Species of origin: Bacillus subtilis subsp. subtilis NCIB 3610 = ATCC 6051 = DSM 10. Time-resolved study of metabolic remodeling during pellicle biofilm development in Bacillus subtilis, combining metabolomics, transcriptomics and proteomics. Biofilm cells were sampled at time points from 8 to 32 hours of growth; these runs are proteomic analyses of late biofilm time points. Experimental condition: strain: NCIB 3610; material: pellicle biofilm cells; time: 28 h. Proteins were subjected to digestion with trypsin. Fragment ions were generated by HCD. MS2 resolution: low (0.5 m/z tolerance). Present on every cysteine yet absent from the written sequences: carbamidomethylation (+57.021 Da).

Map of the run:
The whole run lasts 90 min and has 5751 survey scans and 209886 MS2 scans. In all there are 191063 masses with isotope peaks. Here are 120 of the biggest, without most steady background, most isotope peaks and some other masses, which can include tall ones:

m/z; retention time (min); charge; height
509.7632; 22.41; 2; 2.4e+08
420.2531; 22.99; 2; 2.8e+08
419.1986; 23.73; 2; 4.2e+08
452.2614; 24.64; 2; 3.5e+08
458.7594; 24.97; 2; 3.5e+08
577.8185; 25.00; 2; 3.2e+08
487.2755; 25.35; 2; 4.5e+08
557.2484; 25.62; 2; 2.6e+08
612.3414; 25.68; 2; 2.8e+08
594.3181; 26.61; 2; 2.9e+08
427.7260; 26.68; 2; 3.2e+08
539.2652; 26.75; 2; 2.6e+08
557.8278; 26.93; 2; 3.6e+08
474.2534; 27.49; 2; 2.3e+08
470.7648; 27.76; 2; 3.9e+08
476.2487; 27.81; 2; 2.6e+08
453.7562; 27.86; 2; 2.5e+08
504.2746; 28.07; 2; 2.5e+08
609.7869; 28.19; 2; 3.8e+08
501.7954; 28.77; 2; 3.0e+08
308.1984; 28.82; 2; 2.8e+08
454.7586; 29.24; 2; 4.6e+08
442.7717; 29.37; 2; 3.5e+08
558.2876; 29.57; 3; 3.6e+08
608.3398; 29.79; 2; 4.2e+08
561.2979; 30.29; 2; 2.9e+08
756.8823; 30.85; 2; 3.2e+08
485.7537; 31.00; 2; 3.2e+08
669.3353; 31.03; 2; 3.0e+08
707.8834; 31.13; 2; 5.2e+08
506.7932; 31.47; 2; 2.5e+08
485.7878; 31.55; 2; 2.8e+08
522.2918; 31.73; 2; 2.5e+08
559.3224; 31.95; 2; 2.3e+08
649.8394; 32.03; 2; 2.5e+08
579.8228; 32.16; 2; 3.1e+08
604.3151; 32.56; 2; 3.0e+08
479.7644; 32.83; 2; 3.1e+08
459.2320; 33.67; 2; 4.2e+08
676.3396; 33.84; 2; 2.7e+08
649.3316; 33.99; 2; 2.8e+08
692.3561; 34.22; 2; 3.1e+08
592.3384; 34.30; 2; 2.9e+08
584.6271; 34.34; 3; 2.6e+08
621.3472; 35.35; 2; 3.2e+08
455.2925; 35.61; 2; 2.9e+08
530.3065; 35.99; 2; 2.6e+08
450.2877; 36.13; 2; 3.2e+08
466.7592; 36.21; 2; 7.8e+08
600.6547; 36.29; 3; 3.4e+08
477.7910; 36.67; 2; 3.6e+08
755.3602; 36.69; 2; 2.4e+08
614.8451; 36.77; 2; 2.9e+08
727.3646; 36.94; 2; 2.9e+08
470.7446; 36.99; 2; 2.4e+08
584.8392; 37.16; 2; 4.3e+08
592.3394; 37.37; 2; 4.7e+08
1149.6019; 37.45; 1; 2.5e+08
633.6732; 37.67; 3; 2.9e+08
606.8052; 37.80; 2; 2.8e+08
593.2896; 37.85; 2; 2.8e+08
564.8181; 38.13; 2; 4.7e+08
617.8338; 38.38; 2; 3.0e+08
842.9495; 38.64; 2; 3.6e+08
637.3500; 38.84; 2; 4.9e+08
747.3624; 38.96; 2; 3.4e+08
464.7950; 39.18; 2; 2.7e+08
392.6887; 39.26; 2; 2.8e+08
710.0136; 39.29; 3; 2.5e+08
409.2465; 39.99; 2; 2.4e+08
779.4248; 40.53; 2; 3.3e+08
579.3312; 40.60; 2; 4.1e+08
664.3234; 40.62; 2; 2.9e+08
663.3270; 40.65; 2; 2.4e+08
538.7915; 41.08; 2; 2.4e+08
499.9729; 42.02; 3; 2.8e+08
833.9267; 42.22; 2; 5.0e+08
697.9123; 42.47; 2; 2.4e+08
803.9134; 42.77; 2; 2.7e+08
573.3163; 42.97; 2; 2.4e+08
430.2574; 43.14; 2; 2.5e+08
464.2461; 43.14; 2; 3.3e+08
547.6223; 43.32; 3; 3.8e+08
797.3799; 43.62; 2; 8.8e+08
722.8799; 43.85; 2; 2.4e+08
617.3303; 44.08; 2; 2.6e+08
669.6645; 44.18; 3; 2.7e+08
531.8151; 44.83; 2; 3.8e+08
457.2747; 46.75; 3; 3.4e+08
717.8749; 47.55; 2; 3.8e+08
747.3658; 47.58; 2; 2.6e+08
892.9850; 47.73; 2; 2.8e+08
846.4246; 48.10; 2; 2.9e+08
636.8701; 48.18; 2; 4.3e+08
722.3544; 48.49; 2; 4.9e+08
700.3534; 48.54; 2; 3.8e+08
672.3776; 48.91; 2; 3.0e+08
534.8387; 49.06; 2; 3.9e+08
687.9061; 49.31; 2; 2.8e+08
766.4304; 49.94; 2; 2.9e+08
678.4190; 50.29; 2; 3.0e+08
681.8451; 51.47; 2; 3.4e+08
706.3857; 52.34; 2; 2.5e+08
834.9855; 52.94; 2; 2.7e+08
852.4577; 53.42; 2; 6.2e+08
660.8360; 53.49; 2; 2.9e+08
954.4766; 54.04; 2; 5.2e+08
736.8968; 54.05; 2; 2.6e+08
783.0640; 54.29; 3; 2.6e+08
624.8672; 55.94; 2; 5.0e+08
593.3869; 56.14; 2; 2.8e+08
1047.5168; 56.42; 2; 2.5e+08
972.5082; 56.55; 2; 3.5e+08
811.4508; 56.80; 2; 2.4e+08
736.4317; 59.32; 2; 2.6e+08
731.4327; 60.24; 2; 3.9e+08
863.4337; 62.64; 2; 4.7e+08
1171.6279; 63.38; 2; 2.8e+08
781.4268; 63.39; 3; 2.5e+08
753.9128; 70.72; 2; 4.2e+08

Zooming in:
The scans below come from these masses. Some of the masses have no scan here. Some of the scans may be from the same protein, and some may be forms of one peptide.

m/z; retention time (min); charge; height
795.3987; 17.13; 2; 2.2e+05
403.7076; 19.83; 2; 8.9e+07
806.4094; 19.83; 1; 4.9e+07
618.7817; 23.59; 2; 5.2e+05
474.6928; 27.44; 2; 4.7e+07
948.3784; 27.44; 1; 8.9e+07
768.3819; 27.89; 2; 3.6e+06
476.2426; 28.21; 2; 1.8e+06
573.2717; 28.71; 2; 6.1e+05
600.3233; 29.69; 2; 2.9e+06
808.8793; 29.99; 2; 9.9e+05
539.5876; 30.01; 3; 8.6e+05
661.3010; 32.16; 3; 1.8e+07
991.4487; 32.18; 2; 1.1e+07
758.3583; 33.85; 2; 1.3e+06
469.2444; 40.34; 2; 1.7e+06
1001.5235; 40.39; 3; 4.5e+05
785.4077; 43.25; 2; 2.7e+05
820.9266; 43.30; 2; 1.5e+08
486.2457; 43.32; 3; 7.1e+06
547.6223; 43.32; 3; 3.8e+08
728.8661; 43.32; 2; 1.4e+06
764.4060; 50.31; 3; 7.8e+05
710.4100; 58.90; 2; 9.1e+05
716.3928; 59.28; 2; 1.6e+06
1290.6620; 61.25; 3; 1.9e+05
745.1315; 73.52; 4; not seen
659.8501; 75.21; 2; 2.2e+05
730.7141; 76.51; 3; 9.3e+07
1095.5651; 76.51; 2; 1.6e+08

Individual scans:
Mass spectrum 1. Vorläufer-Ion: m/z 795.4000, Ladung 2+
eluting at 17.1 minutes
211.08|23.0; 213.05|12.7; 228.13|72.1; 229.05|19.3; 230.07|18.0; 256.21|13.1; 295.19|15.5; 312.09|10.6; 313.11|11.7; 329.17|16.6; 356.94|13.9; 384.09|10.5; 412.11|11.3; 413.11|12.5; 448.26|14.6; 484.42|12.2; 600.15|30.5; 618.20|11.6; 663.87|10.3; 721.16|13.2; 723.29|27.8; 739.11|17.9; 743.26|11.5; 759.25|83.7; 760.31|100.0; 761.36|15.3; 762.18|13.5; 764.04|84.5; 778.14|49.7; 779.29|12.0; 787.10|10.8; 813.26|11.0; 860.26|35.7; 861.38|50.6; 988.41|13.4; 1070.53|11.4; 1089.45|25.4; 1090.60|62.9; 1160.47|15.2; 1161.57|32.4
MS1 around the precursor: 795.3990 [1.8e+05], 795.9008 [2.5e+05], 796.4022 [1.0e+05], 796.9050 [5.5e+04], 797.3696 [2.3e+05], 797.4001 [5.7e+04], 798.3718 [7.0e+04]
What each peak is:
* 759.25 = y7+
* 860.26 = y8+
* 988.41 = y9+
* 1089.45 = y10+
* 1160.47 = y11+
* 228.13 = b2+
* 329.17 = b3+
* 211.08 = b2-NH3+
* 312.09 = b3-NH3+
* 412.11 = b4-H2O+
* 413.11 = b4-NH3+
* 813.26 = b8-H2O+
Putative peptide: VQTTATQTPSQGNTR (99%)

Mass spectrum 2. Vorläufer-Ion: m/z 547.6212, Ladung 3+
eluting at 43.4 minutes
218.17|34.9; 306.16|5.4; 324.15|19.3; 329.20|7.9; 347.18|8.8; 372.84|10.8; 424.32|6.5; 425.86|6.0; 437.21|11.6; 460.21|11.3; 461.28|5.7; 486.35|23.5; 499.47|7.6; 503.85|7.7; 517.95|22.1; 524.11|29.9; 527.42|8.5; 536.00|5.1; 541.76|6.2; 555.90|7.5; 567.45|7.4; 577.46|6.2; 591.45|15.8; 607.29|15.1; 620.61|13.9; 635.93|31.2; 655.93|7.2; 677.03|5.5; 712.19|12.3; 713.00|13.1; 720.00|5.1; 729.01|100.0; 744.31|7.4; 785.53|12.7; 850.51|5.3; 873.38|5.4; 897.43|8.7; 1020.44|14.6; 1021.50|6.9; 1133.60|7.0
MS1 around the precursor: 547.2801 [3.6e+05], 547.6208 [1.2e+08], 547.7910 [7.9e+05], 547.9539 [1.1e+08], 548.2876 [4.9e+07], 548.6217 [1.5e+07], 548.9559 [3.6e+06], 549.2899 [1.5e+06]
What each peak is:
* 218.17 = y2+
* 347.18 = y3+
* 460.21 = y4+
* 607.29 = y5+
* 744.31 = y6+
* 873.38 = y7+
* 437.21 = y7++
* 1020.44 = y8+
* 1133.60 = y9+
* 567.45 = y9++
* 635.93 = y10++
* 424.32 = y10+++
* 729.01 = y12++
* 486.35 = y12+++
* 785.53 = y13++
* 524.11 = y13+++
* 897.43 = b8+
* 517.95 = b9++
* 591.45 = b10++
* 712.19 = b12++
* 329.20 = y3-H2O+
* 720.00 = y12-H2O++
* 372.84 = y6++ or y9-H2O+++
* 541.76 = p-H2O+++
* 1021.50 = y8+ iso1
Putative peptide: ALGEHLFEHFIEAK (99%)

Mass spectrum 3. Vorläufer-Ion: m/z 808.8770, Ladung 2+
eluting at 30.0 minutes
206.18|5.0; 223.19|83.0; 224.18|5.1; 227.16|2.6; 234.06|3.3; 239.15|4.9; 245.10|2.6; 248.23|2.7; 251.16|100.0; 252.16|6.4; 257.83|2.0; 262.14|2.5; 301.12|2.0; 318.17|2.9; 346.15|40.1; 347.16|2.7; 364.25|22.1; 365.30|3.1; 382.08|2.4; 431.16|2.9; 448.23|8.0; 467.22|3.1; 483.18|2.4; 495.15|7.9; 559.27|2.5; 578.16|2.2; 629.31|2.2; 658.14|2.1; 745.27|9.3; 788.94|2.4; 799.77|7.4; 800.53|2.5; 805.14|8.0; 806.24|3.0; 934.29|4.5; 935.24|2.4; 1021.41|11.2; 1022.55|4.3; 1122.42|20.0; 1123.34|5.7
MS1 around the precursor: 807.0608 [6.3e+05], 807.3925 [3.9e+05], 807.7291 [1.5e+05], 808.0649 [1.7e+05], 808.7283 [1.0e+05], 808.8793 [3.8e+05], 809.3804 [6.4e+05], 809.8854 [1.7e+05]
What each peak is:
* 262.14 = y2+
* 448.23 = y3+
* 805.14 = y6+
* 934.29 = y7+
* 1021.41 = y8+
* 1122.42 = y9+
* 251.16 = b2+
* 364.25 = b3+
* 495.15 = b4+
* 245.10 = y2-NH3+
* 431.16 = y3-NH3+
* 559.27 = y4-H2O+
* 234.06 = b2-NH3+
* 346.15 = b3-H2O+
* 223.19 = a2+
* 467.22 = a4+
* 365.30 = b3+ iso1
* 806.24 = y6+ iso1
* 935.24 = y7+ iso1
* 1123.34 = y9+ iso1
Putative peptide: HLIMTSENNEWSR (99%)

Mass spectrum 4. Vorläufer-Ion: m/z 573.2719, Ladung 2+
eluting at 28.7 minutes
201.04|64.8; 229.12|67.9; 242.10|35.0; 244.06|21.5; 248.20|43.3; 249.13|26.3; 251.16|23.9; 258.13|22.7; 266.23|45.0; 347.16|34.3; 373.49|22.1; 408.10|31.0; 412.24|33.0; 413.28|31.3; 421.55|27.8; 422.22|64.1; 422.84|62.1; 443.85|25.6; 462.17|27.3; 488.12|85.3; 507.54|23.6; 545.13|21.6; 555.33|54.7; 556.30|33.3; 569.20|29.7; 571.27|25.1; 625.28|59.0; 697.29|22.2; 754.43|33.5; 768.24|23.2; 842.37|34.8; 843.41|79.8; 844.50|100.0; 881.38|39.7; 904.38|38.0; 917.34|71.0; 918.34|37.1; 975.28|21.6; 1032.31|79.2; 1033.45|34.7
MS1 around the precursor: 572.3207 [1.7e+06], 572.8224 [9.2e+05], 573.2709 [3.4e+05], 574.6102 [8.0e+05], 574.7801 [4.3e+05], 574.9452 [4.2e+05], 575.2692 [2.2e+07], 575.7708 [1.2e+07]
What each peak is:
* 248.20 = y2+
* 347.16 = y3+
* 462.17 = y4+
* 625.28 = y5+
* 754.43 = y6+
* 917.34 = y7+
* 1032.31 = y8+
* 229.12 = b2+
* 201.04 = a2+
* 918.34 = y7+ iso1
* 1033.45 = y8+ iso1
Putative peptide: IDYEYDVTK (99%)

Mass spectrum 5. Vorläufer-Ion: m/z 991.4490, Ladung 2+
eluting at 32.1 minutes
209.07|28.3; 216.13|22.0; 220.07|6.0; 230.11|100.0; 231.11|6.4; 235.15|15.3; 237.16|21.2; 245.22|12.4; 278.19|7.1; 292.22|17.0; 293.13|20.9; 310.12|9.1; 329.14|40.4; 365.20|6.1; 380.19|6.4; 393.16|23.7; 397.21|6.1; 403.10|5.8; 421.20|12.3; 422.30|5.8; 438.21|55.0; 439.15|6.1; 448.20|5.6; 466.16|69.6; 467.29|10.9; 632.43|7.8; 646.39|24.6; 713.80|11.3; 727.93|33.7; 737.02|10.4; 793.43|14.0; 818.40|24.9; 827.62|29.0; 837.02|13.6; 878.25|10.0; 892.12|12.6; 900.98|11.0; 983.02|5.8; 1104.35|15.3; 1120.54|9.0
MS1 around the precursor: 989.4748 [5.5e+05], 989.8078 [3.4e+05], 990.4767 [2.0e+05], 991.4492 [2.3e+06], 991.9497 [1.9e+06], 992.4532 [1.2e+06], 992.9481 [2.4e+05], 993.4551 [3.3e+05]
What each peak is:
* 310.12 = y2+
* 397.21 = y3+
* 1104.35 = y8+
* 827.62 = y12++
* 230.11 = b2+
* 329.14 = b3+
* 466.16 = b4+
* 878.25 = b7+
* 646.39 = b10++
* 727.93 = b11++
* 793.43 = b12++
* 837.02 = b13++
* 900.98 = b14++
* 292.22 = y2-H2O+
* 293.13 = y2-NH3+
* 380.19 = y3-NH3+
* 818.40 = y12-H2O++
* 448.20 = b4-H2O+
* 438.21 = a4+
* 467.29 = b4+ iso1
Putative peptide: TQVHPWEREQYMSQY (99%)

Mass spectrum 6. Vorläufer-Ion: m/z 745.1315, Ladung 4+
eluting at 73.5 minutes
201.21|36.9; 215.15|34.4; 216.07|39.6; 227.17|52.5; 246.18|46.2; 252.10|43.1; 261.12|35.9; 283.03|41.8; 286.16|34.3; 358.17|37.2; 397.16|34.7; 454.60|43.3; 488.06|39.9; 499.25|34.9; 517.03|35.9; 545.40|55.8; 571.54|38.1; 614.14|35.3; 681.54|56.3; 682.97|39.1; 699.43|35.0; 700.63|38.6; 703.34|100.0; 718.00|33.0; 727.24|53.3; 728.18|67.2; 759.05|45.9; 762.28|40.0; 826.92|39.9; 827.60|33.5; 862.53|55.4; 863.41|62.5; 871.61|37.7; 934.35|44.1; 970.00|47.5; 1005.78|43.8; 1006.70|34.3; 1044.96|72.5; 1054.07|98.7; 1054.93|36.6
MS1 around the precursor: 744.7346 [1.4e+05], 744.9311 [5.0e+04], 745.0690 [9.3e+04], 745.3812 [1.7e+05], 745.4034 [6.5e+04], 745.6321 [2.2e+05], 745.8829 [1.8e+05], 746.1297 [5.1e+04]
What each peak is:
* 246.18 = y2+
* 934.35 = y8+
* 762.28 = y13++
* 826.92 = y14++
* 862.53 = y15++
* 261.12 = b2+
* 728.18 = b14++
Putative peptide: MENGIVDLPATLAEALEEFKSNEVMVK (90%)

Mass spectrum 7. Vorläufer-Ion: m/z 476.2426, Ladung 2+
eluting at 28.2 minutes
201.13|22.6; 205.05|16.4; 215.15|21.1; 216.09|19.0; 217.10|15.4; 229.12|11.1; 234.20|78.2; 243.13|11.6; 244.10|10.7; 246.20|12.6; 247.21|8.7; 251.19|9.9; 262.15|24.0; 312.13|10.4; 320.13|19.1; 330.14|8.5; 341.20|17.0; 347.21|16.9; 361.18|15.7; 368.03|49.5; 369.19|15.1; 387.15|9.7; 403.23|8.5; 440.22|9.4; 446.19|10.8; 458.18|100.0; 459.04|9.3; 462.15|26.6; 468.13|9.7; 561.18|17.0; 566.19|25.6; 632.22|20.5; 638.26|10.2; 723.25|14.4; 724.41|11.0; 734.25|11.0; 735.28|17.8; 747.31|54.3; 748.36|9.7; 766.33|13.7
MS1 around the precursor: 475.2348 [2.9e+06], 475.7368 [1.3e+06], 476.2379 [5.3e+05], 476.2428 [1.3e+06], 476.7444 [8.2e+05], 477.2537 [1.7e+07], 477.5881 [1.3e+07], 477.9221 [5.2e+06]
What each peak is:
* 262.15 = y2+
* 361.18 = y3+
* 462.15 = y4+
* 561.18 = y5+
* 632.22 = y6+
* 747.31 = y7+
* 205.05 = b2+
* 320.13 = b3+
* 748.36 = y7+ iso1
Putative peptide: GFDAVTVDK (99%)

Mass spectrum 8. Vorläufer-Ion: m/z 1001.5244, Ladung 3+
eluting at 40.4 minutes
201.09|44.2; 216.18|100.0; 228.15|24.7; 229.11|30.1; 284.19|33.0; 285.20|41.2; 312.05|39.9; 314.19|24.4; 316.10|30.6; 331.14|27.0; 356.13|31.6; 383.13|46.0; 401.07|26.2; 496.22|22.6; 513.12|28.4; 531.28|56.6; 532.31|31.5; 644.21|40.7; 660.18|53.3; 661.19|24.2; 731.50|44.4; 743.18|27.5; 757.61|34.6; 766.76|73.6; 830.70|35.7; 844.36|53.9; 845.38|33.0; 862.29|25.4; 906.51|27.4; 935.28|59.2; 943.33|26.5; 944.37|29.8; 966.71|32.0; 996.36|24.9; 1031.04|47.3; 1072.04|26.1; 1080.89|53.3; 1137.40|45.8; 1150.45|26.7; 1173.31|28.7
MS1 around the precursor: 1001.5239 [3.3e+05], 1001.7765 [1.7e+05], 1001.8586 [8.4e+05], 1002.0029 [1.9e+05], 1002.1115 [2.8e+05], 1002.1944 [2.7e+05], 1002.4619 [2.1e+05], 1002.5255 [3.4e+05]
What each peak is: nothing assigned
Putative peptide: unidentified

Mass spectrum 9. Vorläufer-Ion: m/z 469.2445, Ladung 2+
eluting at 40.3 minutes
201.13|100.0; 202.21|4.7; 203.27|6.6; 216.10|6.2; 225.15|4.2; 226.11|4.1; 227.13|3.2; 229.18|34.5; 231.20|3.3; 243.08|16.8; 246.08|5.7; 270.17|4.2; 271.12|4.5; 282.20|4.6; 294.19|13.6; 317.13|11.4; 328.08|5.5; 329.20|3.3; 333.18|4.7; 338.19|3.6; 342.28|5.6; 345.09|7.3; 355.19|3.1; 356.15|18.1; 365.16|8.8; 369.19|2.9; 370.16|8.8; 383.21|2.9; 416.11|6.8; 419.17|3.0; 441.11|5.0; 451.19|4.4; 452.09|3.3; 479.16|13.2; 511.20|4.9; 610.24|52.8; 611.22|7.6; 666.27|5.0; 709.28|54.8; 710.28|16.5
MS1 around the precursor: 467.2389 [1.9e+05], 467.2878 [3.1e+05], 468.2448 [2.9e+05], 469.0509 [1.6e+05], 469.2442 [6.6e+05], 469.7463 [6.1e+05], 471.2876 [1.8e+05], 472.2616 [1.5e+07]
What each peak is:
* 294.19 = y2+
* 365.16 = y3+
* 479.16 = y4+
* 610.24 = y5+
* 709.28 = y6+
* 229.18 = b2+
* 328.08 = b3+
* 441.11 = b4-H2O+
* 201.13 = a2+
* 611.22 = y5+ iso1
* 710.28 = y6+ iso1
Putative peptide: DLVMNAFK (99%)

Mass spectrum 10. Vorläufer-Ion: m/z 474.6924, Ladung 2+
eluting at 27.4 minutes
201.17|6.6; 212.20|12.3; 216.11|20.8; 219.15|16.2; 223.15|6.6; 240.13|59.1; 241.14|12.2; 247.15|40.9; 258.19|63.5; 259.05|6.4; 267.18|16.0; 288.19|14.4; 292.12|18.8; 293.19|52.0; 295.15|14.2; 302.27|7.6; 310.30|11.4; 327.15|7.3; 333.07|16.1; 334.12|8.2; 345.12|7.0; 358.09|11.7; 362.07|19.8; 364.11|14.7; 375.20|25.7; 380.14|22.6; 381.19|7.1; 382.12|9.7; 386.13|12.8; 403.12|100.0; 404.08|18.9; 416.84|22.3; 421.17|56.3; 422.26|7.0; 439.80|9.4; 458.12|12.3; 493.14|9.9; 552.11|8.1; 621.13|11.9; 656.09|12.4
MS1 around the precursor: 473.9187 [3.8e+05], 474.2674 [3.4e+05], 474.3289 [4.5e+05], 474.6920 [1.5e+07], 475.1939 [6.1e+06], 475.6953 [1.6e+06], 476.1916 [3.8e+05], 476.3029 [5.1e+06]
What each peak is:
* 310.30 = y2+
* 258.19 = b2+
* 421.17 = b3+
* 552.11 = b4+
* 292.12 = y2-H2O+
* 380.14 = y3-NH3+
* 240.13 = b2-H2O+
* 403.12 = b3-H2O+
* 381.19 = y3-NH3+ iso1
* 422.26 = b3+ iso1
Putative peptide: EQYMSQY (95%)

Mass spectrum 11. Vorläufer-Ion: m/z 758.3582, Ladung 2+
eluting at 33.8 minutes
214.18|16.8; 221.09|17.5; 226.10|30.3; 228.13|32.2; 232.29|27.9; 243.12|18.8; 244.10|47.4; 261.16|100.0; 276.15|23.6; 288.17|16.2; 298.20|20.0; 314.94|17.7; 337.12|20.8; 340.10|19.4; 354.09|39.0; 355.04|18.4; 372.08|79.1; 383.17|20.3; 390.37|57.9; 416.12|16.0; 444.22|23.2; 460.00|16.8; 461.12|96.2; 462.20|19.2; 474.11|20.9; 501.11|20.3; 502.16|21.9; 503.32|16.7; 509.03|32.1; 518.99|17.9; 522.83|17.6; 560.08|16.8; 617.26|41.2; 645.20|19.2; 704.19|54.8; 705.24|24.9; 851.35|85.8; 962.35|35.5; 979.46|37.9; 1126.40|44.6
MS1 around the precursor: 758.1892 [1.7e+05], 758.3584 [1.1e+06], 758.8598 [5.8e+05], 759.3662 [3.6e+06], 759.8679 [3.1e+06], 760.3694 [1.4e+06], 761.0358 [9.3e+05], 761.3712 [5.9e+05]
What each peak is:
* 261.16 = y2+
* 461.12 = y4+
* 560.08 = y5+
* 617.26 = y6+
* 704.19 = y7+
* 851.35 = y8+
* 979.46 = y9+
* 1126.40 = y10+
* 243.12 = y2-H2O+
* 444.22 = y4-NH3+
* 214.18 = b3-H2O+
* 372.08 = b5-H2O+
* 518.99 = b6-H2O+
* 390.37 = y3+ or b5+
* 462.20 = y4+ iso1
* 705.24 = y7+ iso1
Putative peptide: SGSGTFQFSGVAENK (99%)

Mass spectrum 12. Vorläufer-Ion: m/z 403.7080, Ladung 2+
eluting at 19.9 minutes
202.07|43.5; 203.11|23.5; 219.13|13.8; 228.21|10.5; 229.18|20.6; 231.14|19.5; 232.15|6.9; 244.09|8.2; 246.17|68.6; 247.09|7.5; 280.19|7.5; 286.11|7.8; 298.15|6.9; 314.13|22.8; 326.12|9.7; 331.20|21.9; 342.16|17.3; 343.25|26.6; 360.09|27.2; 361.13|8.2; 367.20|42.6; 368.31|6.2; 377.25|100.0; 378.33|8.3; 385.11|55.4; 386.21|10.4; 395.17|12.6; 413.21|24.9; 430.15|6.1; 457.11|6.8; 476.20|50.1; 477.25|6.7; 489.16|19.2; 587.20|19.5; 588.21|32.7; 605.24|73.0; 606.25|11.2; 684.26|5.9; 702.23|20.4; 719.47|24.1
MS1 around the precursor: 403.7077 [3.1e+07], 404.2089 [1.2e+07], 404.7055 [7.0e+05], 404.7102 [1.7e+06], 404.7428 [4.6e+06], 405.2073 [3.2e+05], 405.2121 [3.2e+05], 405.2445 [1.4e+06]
What each peak is:
* 246.17 = y2+
* 377.25 = y3+
* 476.20 = y4+
* 605.24 = y5+
* 719.47 = y6+
* 202.07 = b2+
* 331.20 = b3+
* 430.15 = b4+
* 228.21 = y2-H2O+
* 229.18 = y2-NH3+
* 314.13 = b3-NH3+
* 413.21 = b4-NH3+
* 360.09 = y3-NH3+ or y6++
* 378.33 = y3+ iso1
* 477.25 = y4+ iso1
* 606.25 = y5+ iso1
Putative peptide: SNEVMVK (99%)

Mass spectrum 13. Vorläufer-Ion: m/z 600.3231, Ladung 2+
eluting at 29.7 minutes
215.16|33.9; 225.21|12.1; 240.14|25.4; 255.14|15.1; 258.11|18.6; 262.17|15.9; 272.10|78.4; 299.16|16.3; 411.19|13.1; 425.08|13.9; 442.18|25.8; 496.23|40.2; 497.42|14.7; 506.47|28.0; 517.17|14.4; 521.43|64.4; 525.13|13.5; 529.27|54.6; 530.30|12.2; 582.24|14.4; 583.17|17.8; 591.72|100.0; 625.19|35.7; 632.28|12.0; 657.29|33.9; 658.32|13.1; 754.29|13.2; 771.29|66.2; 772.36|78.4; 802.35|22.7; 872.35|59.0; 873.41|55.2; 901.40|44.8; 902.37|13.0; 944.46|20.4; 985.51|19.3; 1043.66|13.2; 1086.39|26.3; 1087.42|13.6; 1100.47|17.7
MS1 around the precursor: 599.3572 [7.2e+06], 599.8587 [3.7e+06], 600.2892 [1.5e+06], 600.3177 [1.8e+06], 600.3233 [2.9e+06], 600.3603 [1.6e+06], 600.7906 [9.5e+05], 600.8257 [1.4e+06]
What each peak is:
* 272.10 = y2+
* 442.18 = y4+
* 529.27 = y5+
* 657.29 = y6+
* 771.29 = y7+
* 872.35 = y8+
* 985.51 = y9+
* 1100.47 = y10+
* 215.16 = b2+
* 255.14 = y2-NH3+
* 425.08 = y4-NH3+
* 754.29 = y7-NH3+
* 411.19 = b4-H2O+
* 525.13 = b5-H2O+
* 591.72 = p-H2O++
* 530.30 = y5+ iso1
* 658.32 = y6+ iso1
Putative peptide: VDLTNQSGIPR (99%)

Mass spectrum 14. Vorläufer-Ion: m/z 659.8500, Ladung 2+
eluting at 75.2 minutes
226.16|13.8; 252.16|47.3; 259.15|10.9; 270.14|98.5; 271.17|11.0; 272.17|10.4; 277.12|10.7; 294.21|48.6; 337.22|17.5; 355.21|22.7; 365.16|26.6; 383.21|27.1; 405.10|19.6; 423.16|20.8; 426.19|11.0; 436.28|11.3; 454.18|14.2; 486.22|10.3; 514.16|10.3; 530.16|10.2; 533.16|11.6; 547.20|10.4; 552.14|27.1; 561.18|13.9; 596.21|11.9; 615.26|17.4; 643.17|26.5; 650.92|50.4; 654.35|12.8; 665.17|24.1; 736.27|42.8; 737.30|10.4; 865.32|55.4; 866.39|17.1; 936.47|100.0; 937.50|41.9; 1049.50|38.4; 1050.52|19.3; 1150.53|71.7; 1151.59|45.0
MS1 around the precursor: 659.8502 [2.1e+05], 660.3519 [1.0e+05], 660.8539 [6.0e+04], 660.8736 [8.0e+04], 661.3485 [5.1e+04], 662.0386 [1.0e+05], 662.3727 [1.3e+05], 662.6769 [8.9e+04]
What each peak is:
* 294.21 = y2+
* 423.16 = y3+
* 552.14 = y4+
* 665.17 = y5+
* 736.27 = y6+
* 865.32 = y7+
* 936.47 = y8+
* 1049.50 = y9+
* 1150.53 = y10+
* 270.14 = b3+
* 383.21 = b4+
* 454.18 = b5+
* 654.35 = b7+
* 277.12 = y2-NH3+
* 405.10 = y3-H2O+
* 252.16 = b3-H2O+
* 365.16 = b4-H2O+
* 436.28 = b5-H2O+
* 355.21 = a4+
* 426.19 = a5+
* 650.92 = p-H2O++
* 737.30 = y6+ iso1
* 866.39 = y7+ iso1
* 937.50 = y8+ iso1
* 1050.52 = y9+ iso1
* 1151.59 = y10+ iso1
Putative peptide: PATLAEALEEFK (99%)

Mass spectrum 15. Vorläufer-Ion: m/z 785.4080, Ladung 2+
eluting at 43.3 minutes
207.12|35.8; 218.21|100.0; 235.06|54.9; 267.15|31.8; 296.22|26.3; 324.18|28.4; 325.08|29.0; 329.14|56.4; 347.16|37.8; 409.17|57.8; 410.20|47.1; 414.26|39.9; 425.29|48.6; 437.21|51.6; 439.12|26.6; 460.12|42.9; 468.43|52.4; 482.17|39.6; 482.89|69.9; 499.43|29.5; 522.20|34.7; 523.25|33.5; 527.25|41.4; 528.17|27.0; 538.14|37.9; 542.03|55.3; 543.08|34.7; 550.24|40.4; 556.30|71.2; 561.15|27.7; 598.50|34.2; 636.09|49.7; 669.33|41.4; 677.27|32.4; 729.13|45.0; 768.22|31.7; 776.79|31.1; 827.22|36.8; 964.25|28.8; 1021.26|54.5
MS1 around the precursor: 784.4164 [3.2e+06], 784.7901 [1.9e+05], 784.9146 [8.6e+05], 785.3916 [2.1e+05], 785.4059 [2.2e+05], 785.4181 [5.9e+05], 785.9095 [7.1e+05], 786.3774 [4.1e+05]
Relative to scan 2, the neutral mass is about 71.04 Da lighter. The peaks in common include that scan's y2+, y3+, y4+, y10++ and y12++.
What each peak is:
* 218.21 = y2+
* 347.16 = y3+
* 460.12 = y4+
* 636.09 = y10++
* 729.13 = y12++
* 437.21 = b4+
* 550.24 = b5+
Putative peptide: LGEHLFEHFIEAK (99%)

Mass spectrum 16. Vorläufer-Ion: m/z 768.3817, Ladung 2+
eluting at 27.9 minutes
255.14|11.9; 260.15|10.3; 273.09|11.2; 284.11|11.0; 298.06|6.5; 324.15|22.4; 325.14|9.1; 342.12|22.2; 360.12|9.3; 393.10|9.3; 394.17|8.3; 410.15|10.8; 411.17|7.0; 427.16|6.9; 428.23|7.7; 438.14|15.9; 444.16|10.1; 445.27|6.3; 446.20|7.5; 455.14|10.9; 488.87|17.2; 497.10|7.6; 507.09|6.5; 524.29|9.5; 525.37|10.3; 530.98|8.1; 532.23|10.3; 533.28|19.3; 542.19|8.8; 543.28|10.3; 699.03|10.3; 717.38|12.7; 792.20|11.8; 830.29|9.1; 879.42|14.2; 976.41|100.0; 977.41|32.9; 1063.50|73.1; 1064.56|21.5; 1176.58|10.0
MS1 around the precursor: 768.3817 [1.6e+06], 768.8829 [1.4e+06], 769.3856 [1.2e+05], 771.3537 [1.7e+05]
What each peak is:
* 260.15 = y2+
* 446.20 = y4+
* 533.28 = y5+
* 879.42 = y9+
* 976.41 = y10+
* 488.87 = y10++
* 1063.50 = y11+
* 1176.58 = y12+
* 273.09 = b3+
* 360.12 = b4+
* 428.23 = y4-H2O+
* 717.38 = y7-H2O+
* 255.14 = b3-H2O+
* 342.12 = b4-H2O+
* 455.14 = b5-H2O+
* 542.19 = b6-H2O+
* 543.28 = b6-NH3+
* 532.23 = a6+ or y11++
* 977.41 = y10+ iso1
* 1064.56 = y11+ iso1
Putative peptide: GNTSLSPSGSDSSVIK (99%)

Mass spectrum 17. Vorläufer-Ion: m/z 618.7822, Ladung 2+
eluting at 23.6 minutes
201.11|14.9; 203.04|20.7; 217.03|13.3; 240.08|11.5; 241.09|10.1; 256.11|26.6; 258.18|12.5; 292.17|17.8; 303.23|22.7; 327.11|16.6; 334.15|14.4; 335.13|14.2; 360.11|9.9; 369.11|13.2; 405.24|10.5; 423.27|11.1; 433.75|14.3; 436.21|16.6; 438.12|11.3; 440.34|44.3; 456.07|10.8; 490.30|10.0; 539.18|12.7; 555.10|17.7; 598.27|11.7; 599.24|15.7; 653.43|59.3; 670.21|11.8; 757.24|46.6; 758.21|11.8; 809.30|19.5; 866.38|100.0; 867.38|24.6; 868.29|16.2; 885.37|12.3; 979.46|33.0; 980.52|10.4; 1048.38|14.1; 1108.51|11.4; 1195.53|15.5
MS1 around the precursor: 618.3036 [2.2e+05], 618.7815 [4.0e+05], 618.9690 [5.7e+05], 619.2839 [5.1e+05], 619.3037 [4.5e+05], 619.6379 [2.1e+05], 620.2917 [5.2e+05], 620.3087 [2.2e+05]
What each peak is:
* 335.13 = y3+
* 436.21 = y4+
* 599.24 = y5+
* 670.21 = y6+
* 757.24 = y7+
* 885.37 = y8+
* 1048.38 = y9+
* 334.15 = b3-H2O+
* 539.18 = a5+
* 758.21 = y7+ iso1
Putative peptide: STYQSAYTGMK (99%)

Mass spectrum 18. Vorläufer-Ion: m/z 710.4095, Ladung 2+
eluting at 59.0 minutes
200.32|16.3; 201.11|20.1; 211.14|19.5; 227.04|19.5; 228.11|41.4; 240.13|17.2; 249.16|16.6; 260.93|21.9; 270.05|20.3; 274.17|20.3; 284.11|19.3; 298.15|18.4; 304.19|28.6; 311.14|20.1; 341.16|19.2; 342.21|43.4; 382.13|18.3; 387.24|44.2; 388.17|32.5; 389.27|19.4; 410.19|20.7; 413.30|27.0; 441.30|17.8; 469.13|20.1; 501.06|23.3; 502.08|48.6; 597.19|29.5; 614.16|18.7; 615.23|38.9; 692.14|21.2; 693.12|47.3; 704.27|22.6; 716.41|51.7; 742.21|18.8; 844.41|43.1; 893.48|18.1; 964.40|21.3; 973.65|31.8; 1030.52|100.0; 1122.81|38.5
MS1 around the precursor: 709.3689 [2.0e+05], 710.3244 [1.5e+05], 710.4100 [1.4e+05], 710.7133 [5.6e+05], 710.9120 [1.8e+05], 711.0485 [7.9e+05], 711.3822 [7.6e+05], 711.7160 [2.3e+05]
What each peak is:
* 502.08 = y4+
* 615.23 = y5+
* 893.48 = y7+
* 964.40 = y8+
* 1122.81 = y10+
* 298.15 = b3+
* 597.19 = y5-H2O+
* 270.05 = a3+
Putative peptide: AILSAAYDLLLEK (99%)

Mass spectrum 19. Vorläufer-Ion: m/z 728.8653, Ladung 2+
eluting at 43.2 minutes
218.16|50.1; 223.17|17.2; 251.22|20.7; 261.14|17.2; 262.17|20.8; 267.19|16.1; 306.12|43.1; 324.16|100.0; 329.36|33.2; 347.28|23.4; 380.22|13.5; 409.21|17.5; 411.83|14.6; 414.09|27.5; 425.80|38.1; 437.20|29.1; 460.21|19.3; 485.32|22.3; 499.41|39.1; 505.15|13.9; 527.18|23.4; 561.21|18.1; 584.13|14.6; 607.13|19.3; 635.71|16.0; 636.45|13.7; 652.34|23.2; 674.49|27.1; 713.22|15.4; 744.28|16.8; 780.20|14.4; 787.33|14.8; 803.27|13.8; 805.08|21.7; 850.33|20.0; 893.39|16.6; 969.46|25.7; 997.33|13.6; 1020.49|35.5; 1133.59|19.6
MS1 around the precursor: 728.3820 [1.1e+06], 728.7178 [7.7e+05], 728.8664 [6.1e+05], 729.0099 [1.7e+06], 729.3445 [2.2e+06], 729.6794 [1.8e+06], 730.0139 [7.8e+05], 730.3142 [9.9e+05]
Relative to scan 15, this peptide measures about 113.09 Da lighter. Recurring here: that scan's y2+, y3+ and y4+. Shifted by that mass: that scan's b4+ to 324.16 (b3+ here), b5+ to 437.20 (b4+ here).
What each peak is:
* 218.16 = y2+
* 347.28 = y3+
* 460.21 = y4+
* 744.28 = y6+
* 1020.49 = y8+
* 1133.59 = y9+
* 324.16 = b3+
* 437.20 = b4+
* 584.13 = b5+
* 713.22 = b6+
* 850.33 = b7+
* 425.80 = b7++
* 997.33 = b8+
* 499.41 = b8++
* 306.12 = b3-H2O+
* 409.21 = a4+
* 969.46 = a8+
Putative peptide: GEHLFEHFIEAK (99%)

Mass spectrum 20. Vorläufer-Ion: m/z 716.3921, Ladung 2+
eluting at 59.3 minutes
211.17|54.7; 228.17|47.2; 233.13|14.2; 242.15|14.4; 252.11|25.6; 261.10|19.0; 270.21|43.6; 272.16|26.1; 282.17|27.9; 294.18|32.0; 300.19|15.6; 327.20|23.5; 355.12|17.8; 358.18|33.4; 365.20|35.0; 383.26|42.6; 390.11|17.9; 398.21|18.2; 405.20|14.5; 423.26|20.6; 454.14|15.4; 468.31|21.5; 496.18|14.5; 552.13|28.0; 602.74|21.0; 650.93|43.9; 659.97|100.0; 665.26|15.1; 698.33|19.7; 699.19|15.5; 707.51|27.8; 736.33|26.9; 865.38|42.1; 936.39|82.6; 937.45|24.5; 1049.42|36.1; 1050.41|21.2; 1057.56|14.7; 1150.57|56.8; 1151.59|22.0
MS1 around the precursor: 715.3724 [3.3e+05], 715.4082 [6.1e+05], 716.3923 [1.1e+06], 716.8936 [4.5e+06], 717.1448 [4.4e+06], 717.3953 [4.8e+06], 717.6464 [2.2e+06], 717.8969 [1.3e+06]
Compared with scan 14, the neutral mass is about 113.08 Da heavier. The peaks in common include that scan's y3+, y4+, y5+, y6+, y7+, y8+, y9+ and y10+. Shifted by that mass: scan 14's b3+ to 383.26 (b4+ here), b4+ to 496.18 (b5+ here).
What each peak is:
* 294.18 = y2+
* 423.26 = y3+
* 552.13 = y4+
* 665.26 = y5+
* 736.33 = y6+
* 865.38 = y7+
* 936.39 = y8+
* 1049.42 = y9+
* 1150.57 = y10+
* 659.97 = y12++
* 211.17 = b2+
* 282.17 = b3+
* 383.26 = b4+
* 496.18 = b5+
* 405.20 = y3-H2O+
* 365.20 = b4-H2O+
* 355.12 = a4+
* 468.31 = a5+
* 707.51 = p-H2O++
* 937.45 = y8+ iso1
* 1050.41 = y9+ iso1
* 1151.59 = y10+ iso1
Putative peptide: LPATLAEALEEFK (99%)

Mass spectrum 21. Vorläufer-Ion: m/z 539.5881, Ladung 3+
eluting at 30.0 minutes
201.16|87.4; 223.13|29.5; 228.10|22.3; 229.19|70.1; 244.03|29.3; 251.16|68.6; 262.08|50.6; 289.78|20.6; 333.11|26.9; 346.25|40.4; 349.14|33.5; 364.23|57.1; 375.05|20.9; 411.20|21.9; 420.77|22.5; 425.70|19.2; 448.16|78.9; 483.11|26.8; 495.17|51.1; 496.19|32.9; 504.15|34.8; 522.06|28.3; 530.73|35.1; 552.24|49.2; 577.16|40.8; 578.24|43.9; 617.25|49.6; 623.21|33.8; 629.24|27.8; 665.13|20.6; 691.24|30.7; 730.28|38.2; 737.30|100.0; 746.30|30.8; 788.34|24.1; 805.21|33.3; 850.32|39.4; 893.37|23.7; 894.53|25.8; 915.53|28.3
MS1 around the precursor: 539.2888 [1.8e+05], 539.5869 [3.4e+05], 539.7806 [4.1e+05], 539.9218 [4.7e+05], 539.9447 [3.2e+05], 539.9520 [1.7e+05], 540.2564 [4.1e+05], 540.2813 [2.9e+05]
The same neutral mass as scan 3, at another charge and at about the same time. Shared peaks include scan 3's b2+, b3+, b4+, y2+, y3+ and y6+.
What each peak is:
* 262.08 = y2+
* 448.16 = y3+
* 577.16 = y4+
* 691.24 = y5+
* 805.21 = y6+
* 251.16 = b2+
* 364.23 = b3+
* 495.17 = b4+
* 244.03 = y2-H2O+
* 578.24 = b5-H2O+
* 333.11 = b6-H2O++
* 223.13 = a2+
* 346.25 = y5++ or b3-H2O+
Putative peptide: HLIMTSENNEWSR (99%)

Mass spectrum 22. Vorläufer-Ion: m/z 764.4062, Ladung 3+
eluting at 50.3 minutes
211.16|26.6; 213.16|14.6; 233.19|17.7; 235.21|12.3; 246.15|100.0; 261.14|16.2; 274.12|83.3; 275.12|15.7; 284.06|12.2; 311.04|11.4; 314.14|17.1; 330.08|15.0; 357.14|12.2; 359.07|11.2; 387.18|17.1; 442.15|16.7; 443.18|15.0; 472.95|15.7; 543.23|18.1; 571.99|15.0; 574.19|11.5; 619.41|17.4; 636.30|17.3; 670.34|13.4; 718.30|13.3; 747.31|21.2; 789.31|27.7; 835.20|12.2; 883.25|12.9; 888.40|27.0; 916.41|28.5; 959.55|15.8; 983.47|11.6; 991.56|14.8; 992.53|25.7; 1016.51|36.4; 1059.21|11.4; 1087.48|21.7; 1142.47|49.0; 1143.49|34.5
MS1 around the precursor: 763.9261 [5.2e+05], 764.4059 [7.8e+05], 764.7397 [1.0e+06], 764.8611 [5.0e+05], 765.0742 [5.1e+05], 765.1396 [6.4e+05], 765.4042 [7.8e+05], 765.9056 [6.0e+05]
What each peak is:
* 246.15 = y2+
* 359.07 = y3+
* 574.19 = y5+
* 883.25 = y8+
* 442.15 = y8++
* 670.34 = y12++
* 835.20 = y16++
* 991.56 = y19++
* 211.16 = b2+
* 1059.21 = b21++
Putative peptide: LPVPDTGSSVQDIVTHATNLAR (90%)

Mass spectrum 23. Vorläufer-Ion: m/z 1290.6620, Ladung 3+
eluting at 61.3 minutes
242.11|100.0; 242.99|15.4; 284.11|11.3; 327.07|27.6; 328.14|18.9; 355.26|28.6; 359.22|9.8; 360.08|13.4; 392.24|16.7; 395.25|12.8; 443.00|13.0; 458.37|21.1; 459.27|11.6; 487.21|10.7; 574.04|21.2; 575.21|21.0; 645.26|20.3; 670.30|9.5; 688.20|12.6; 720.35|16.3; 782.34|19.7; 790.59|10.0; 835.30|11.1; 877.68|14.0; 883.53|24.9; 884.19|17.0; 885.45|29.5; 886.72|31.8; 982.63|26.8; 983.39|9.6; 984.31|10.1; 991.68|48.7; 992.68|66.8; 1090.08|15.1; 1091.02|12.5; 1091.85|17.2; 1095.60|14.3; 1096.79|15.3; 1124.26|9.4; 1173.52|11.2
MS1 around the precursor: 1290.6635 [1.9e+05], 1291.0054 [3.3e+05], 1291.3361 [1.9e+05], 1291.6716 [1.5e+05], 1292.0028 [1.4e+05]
Relative to scan 22, this peptide measures about 1578.77 Da heavier. Shared peaks include that scan's y3+, y8+ and y19++.
What each peak is:
* 359.22 = y3+
* 645.26 = y6+
* 782.34 = y7+
* 883.53 = y8+
* 1095.60 = y10+
* 885.45 = y17++
* 991.68 = y19++
* 242.11 = b3+
* 355.26 = b4+
* 688.20 = b7+
* 835.30 = b8+
* 790.59 = b15++
* 1173.52 = b23++
* 886.72 = b17-H2O++
* 670.30 = b7-H2O+ or y12++
* 982.63 = y9+ or y19-H2O++
Putative peptide: AAVIMDSFLSTATDRLPVPDTGSSVQDIVTHATNLAR (90%)

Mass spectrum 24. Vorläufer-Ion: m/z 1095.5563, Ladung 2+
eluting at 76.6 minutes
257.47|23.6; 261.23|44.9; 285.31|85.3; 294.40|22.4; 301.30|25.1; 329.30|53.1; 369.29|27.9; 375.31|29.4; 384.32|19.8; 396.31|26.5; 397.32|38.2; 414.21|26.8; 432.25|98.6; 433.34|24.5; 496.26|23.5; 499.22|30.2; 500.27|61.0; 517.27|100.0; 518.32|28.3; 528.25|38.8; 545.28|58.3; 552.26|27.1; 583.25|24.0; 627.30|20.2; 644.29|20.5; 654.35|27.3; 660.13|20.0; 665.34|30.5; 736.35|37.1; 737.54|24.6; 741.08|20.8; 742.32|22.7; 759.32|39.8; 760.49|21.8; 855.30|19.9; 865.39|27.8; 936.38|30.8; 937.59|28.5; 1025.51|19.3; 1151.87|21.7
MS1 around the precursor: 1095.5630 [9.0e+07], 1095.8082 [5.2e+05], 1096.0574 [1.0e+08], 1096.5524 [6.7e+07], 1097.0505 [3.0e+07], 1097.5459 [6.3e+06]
Relative to scan 20, the neutral mass is about 758.33 Da heavier. The peaks in common include that scan's y4+, y5+, y6+, y7+, y8+ and y12++.
What each peak is:
* 552.26 = y4+
* 665.34 = y5+
* 736.35 = y6+
* 865.39 = y7+
* 936.38 = y8+
* 660.13 = y12++
* 261.23 = b2+
* 375.31 = b3+
* 432.25 = b4+
* 545.28 = b5+
* 644.29 = b6+
* 759.32 = b7+
* 414.21 = b4-H2O+
* 528.25 = b5-NH3+
* 627.30 = b6-NH3+
* 742.32 = b7-NH3+
* 855.30 = b8-NH3+
* 517.27 = a5+
* 433.34 = b4+ iso1
* 760.49 = b7+ iso1
Putative peptide: MENGIVDLPATLAEALEEFK (99%)

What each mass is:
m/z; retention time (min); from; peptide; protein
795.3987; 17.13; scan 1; VQTTATQTPSQGNTR; ybdN
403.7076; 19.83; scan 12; SNEVMVK; glnA
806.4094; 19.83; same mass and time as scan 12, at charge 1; SNEVMVK; glnA
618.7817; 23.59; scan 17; STYQSAYTGMK; ybdN
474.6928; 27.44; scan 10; EQYMSQY; glnA
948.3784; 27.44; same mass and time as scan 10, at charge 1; EQYMSQY; glnA
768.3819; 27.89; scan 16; GNTSLSPSGSDSSVIK; ybdN
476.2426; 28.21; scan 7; GFDAVTVDK; ydeS
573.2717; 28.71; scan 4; IDYEYDVTK; ybdN
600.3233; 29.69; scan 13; VDLTNQSGIPR; ybdN
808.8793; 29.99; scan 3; HLIMTSENNEWSR; ybdN
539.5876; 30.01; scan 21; HLIMTSENNEWSR; ybdN
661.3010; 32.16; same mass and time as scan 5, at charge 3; TQVHPWEREQYMSQY; glnA
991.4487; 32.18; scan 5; TQVHPWEREQYMSQY; glnA
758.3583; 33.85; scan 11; SGSGTFQFSGVAENK; ybdN
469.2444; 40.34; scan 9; DLVMNAFK; ydeS
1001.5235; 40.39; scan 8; unlabelled; -
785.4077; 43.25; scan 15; LGEHLFEHFIEAK; glnA
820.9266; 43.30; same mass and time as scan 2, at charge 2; ALGEHLFEHFIEAK; glnA
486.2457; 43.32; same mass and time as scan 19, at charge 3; GEHLFEHFIEAK; glnA
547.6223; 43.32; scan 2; ALGEHLFEHFIEAK; glnA
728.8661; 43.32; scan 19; GEHLFEHFIEAK; glnA
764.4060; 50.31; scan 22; LPVPDTGSSVQDIVTHATNLAR; ydeS
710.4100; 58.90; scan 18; AILSAAYDLLLEK; ydeS
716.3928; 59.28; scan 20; LPATLAEALEEFK; glnA
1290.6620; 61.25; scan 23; AAVIMDSFLSTATDRLPVPDTGSSVQDIVTHATNLAR; ydeS
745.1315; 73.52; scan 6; MENGIVDLPATLAEALEEFKSNEVMVK; glnA
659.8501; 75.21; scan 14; PATLAEALEEFK; glnA
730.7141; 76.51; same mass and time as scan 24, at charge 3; MENGIVDLPATLAEALEEFK; glnA
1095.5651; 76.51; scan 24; MENGIVDLPATLAEALEEFK; glnA

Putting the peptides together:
- Scans 1, 3, 4, 11, 13, 16, 17 and 21: 7 peptides of Uncharacterized protein YbdN (ybdN, O31436). These scans cover residues 79-89, 154-195, 202-229 and 275-283 of its 285 residues.
- Scans 2, 5, 6, 10, 12, 14, 15, 19, 20 and 24: 10 peptides of Glutamine synthetase (glnA, P12425). These scans cover residues 381-421 and 430-444 of its 444 residues.
- Scans 7, 9, 18, 22 and 23: 5 peptides of Uncharacterized HTH-type transcriptional regulator YdeS (ydeS, P96676). These scans cover residues 16-37, 57-93 and 180-187 of its 198 residues.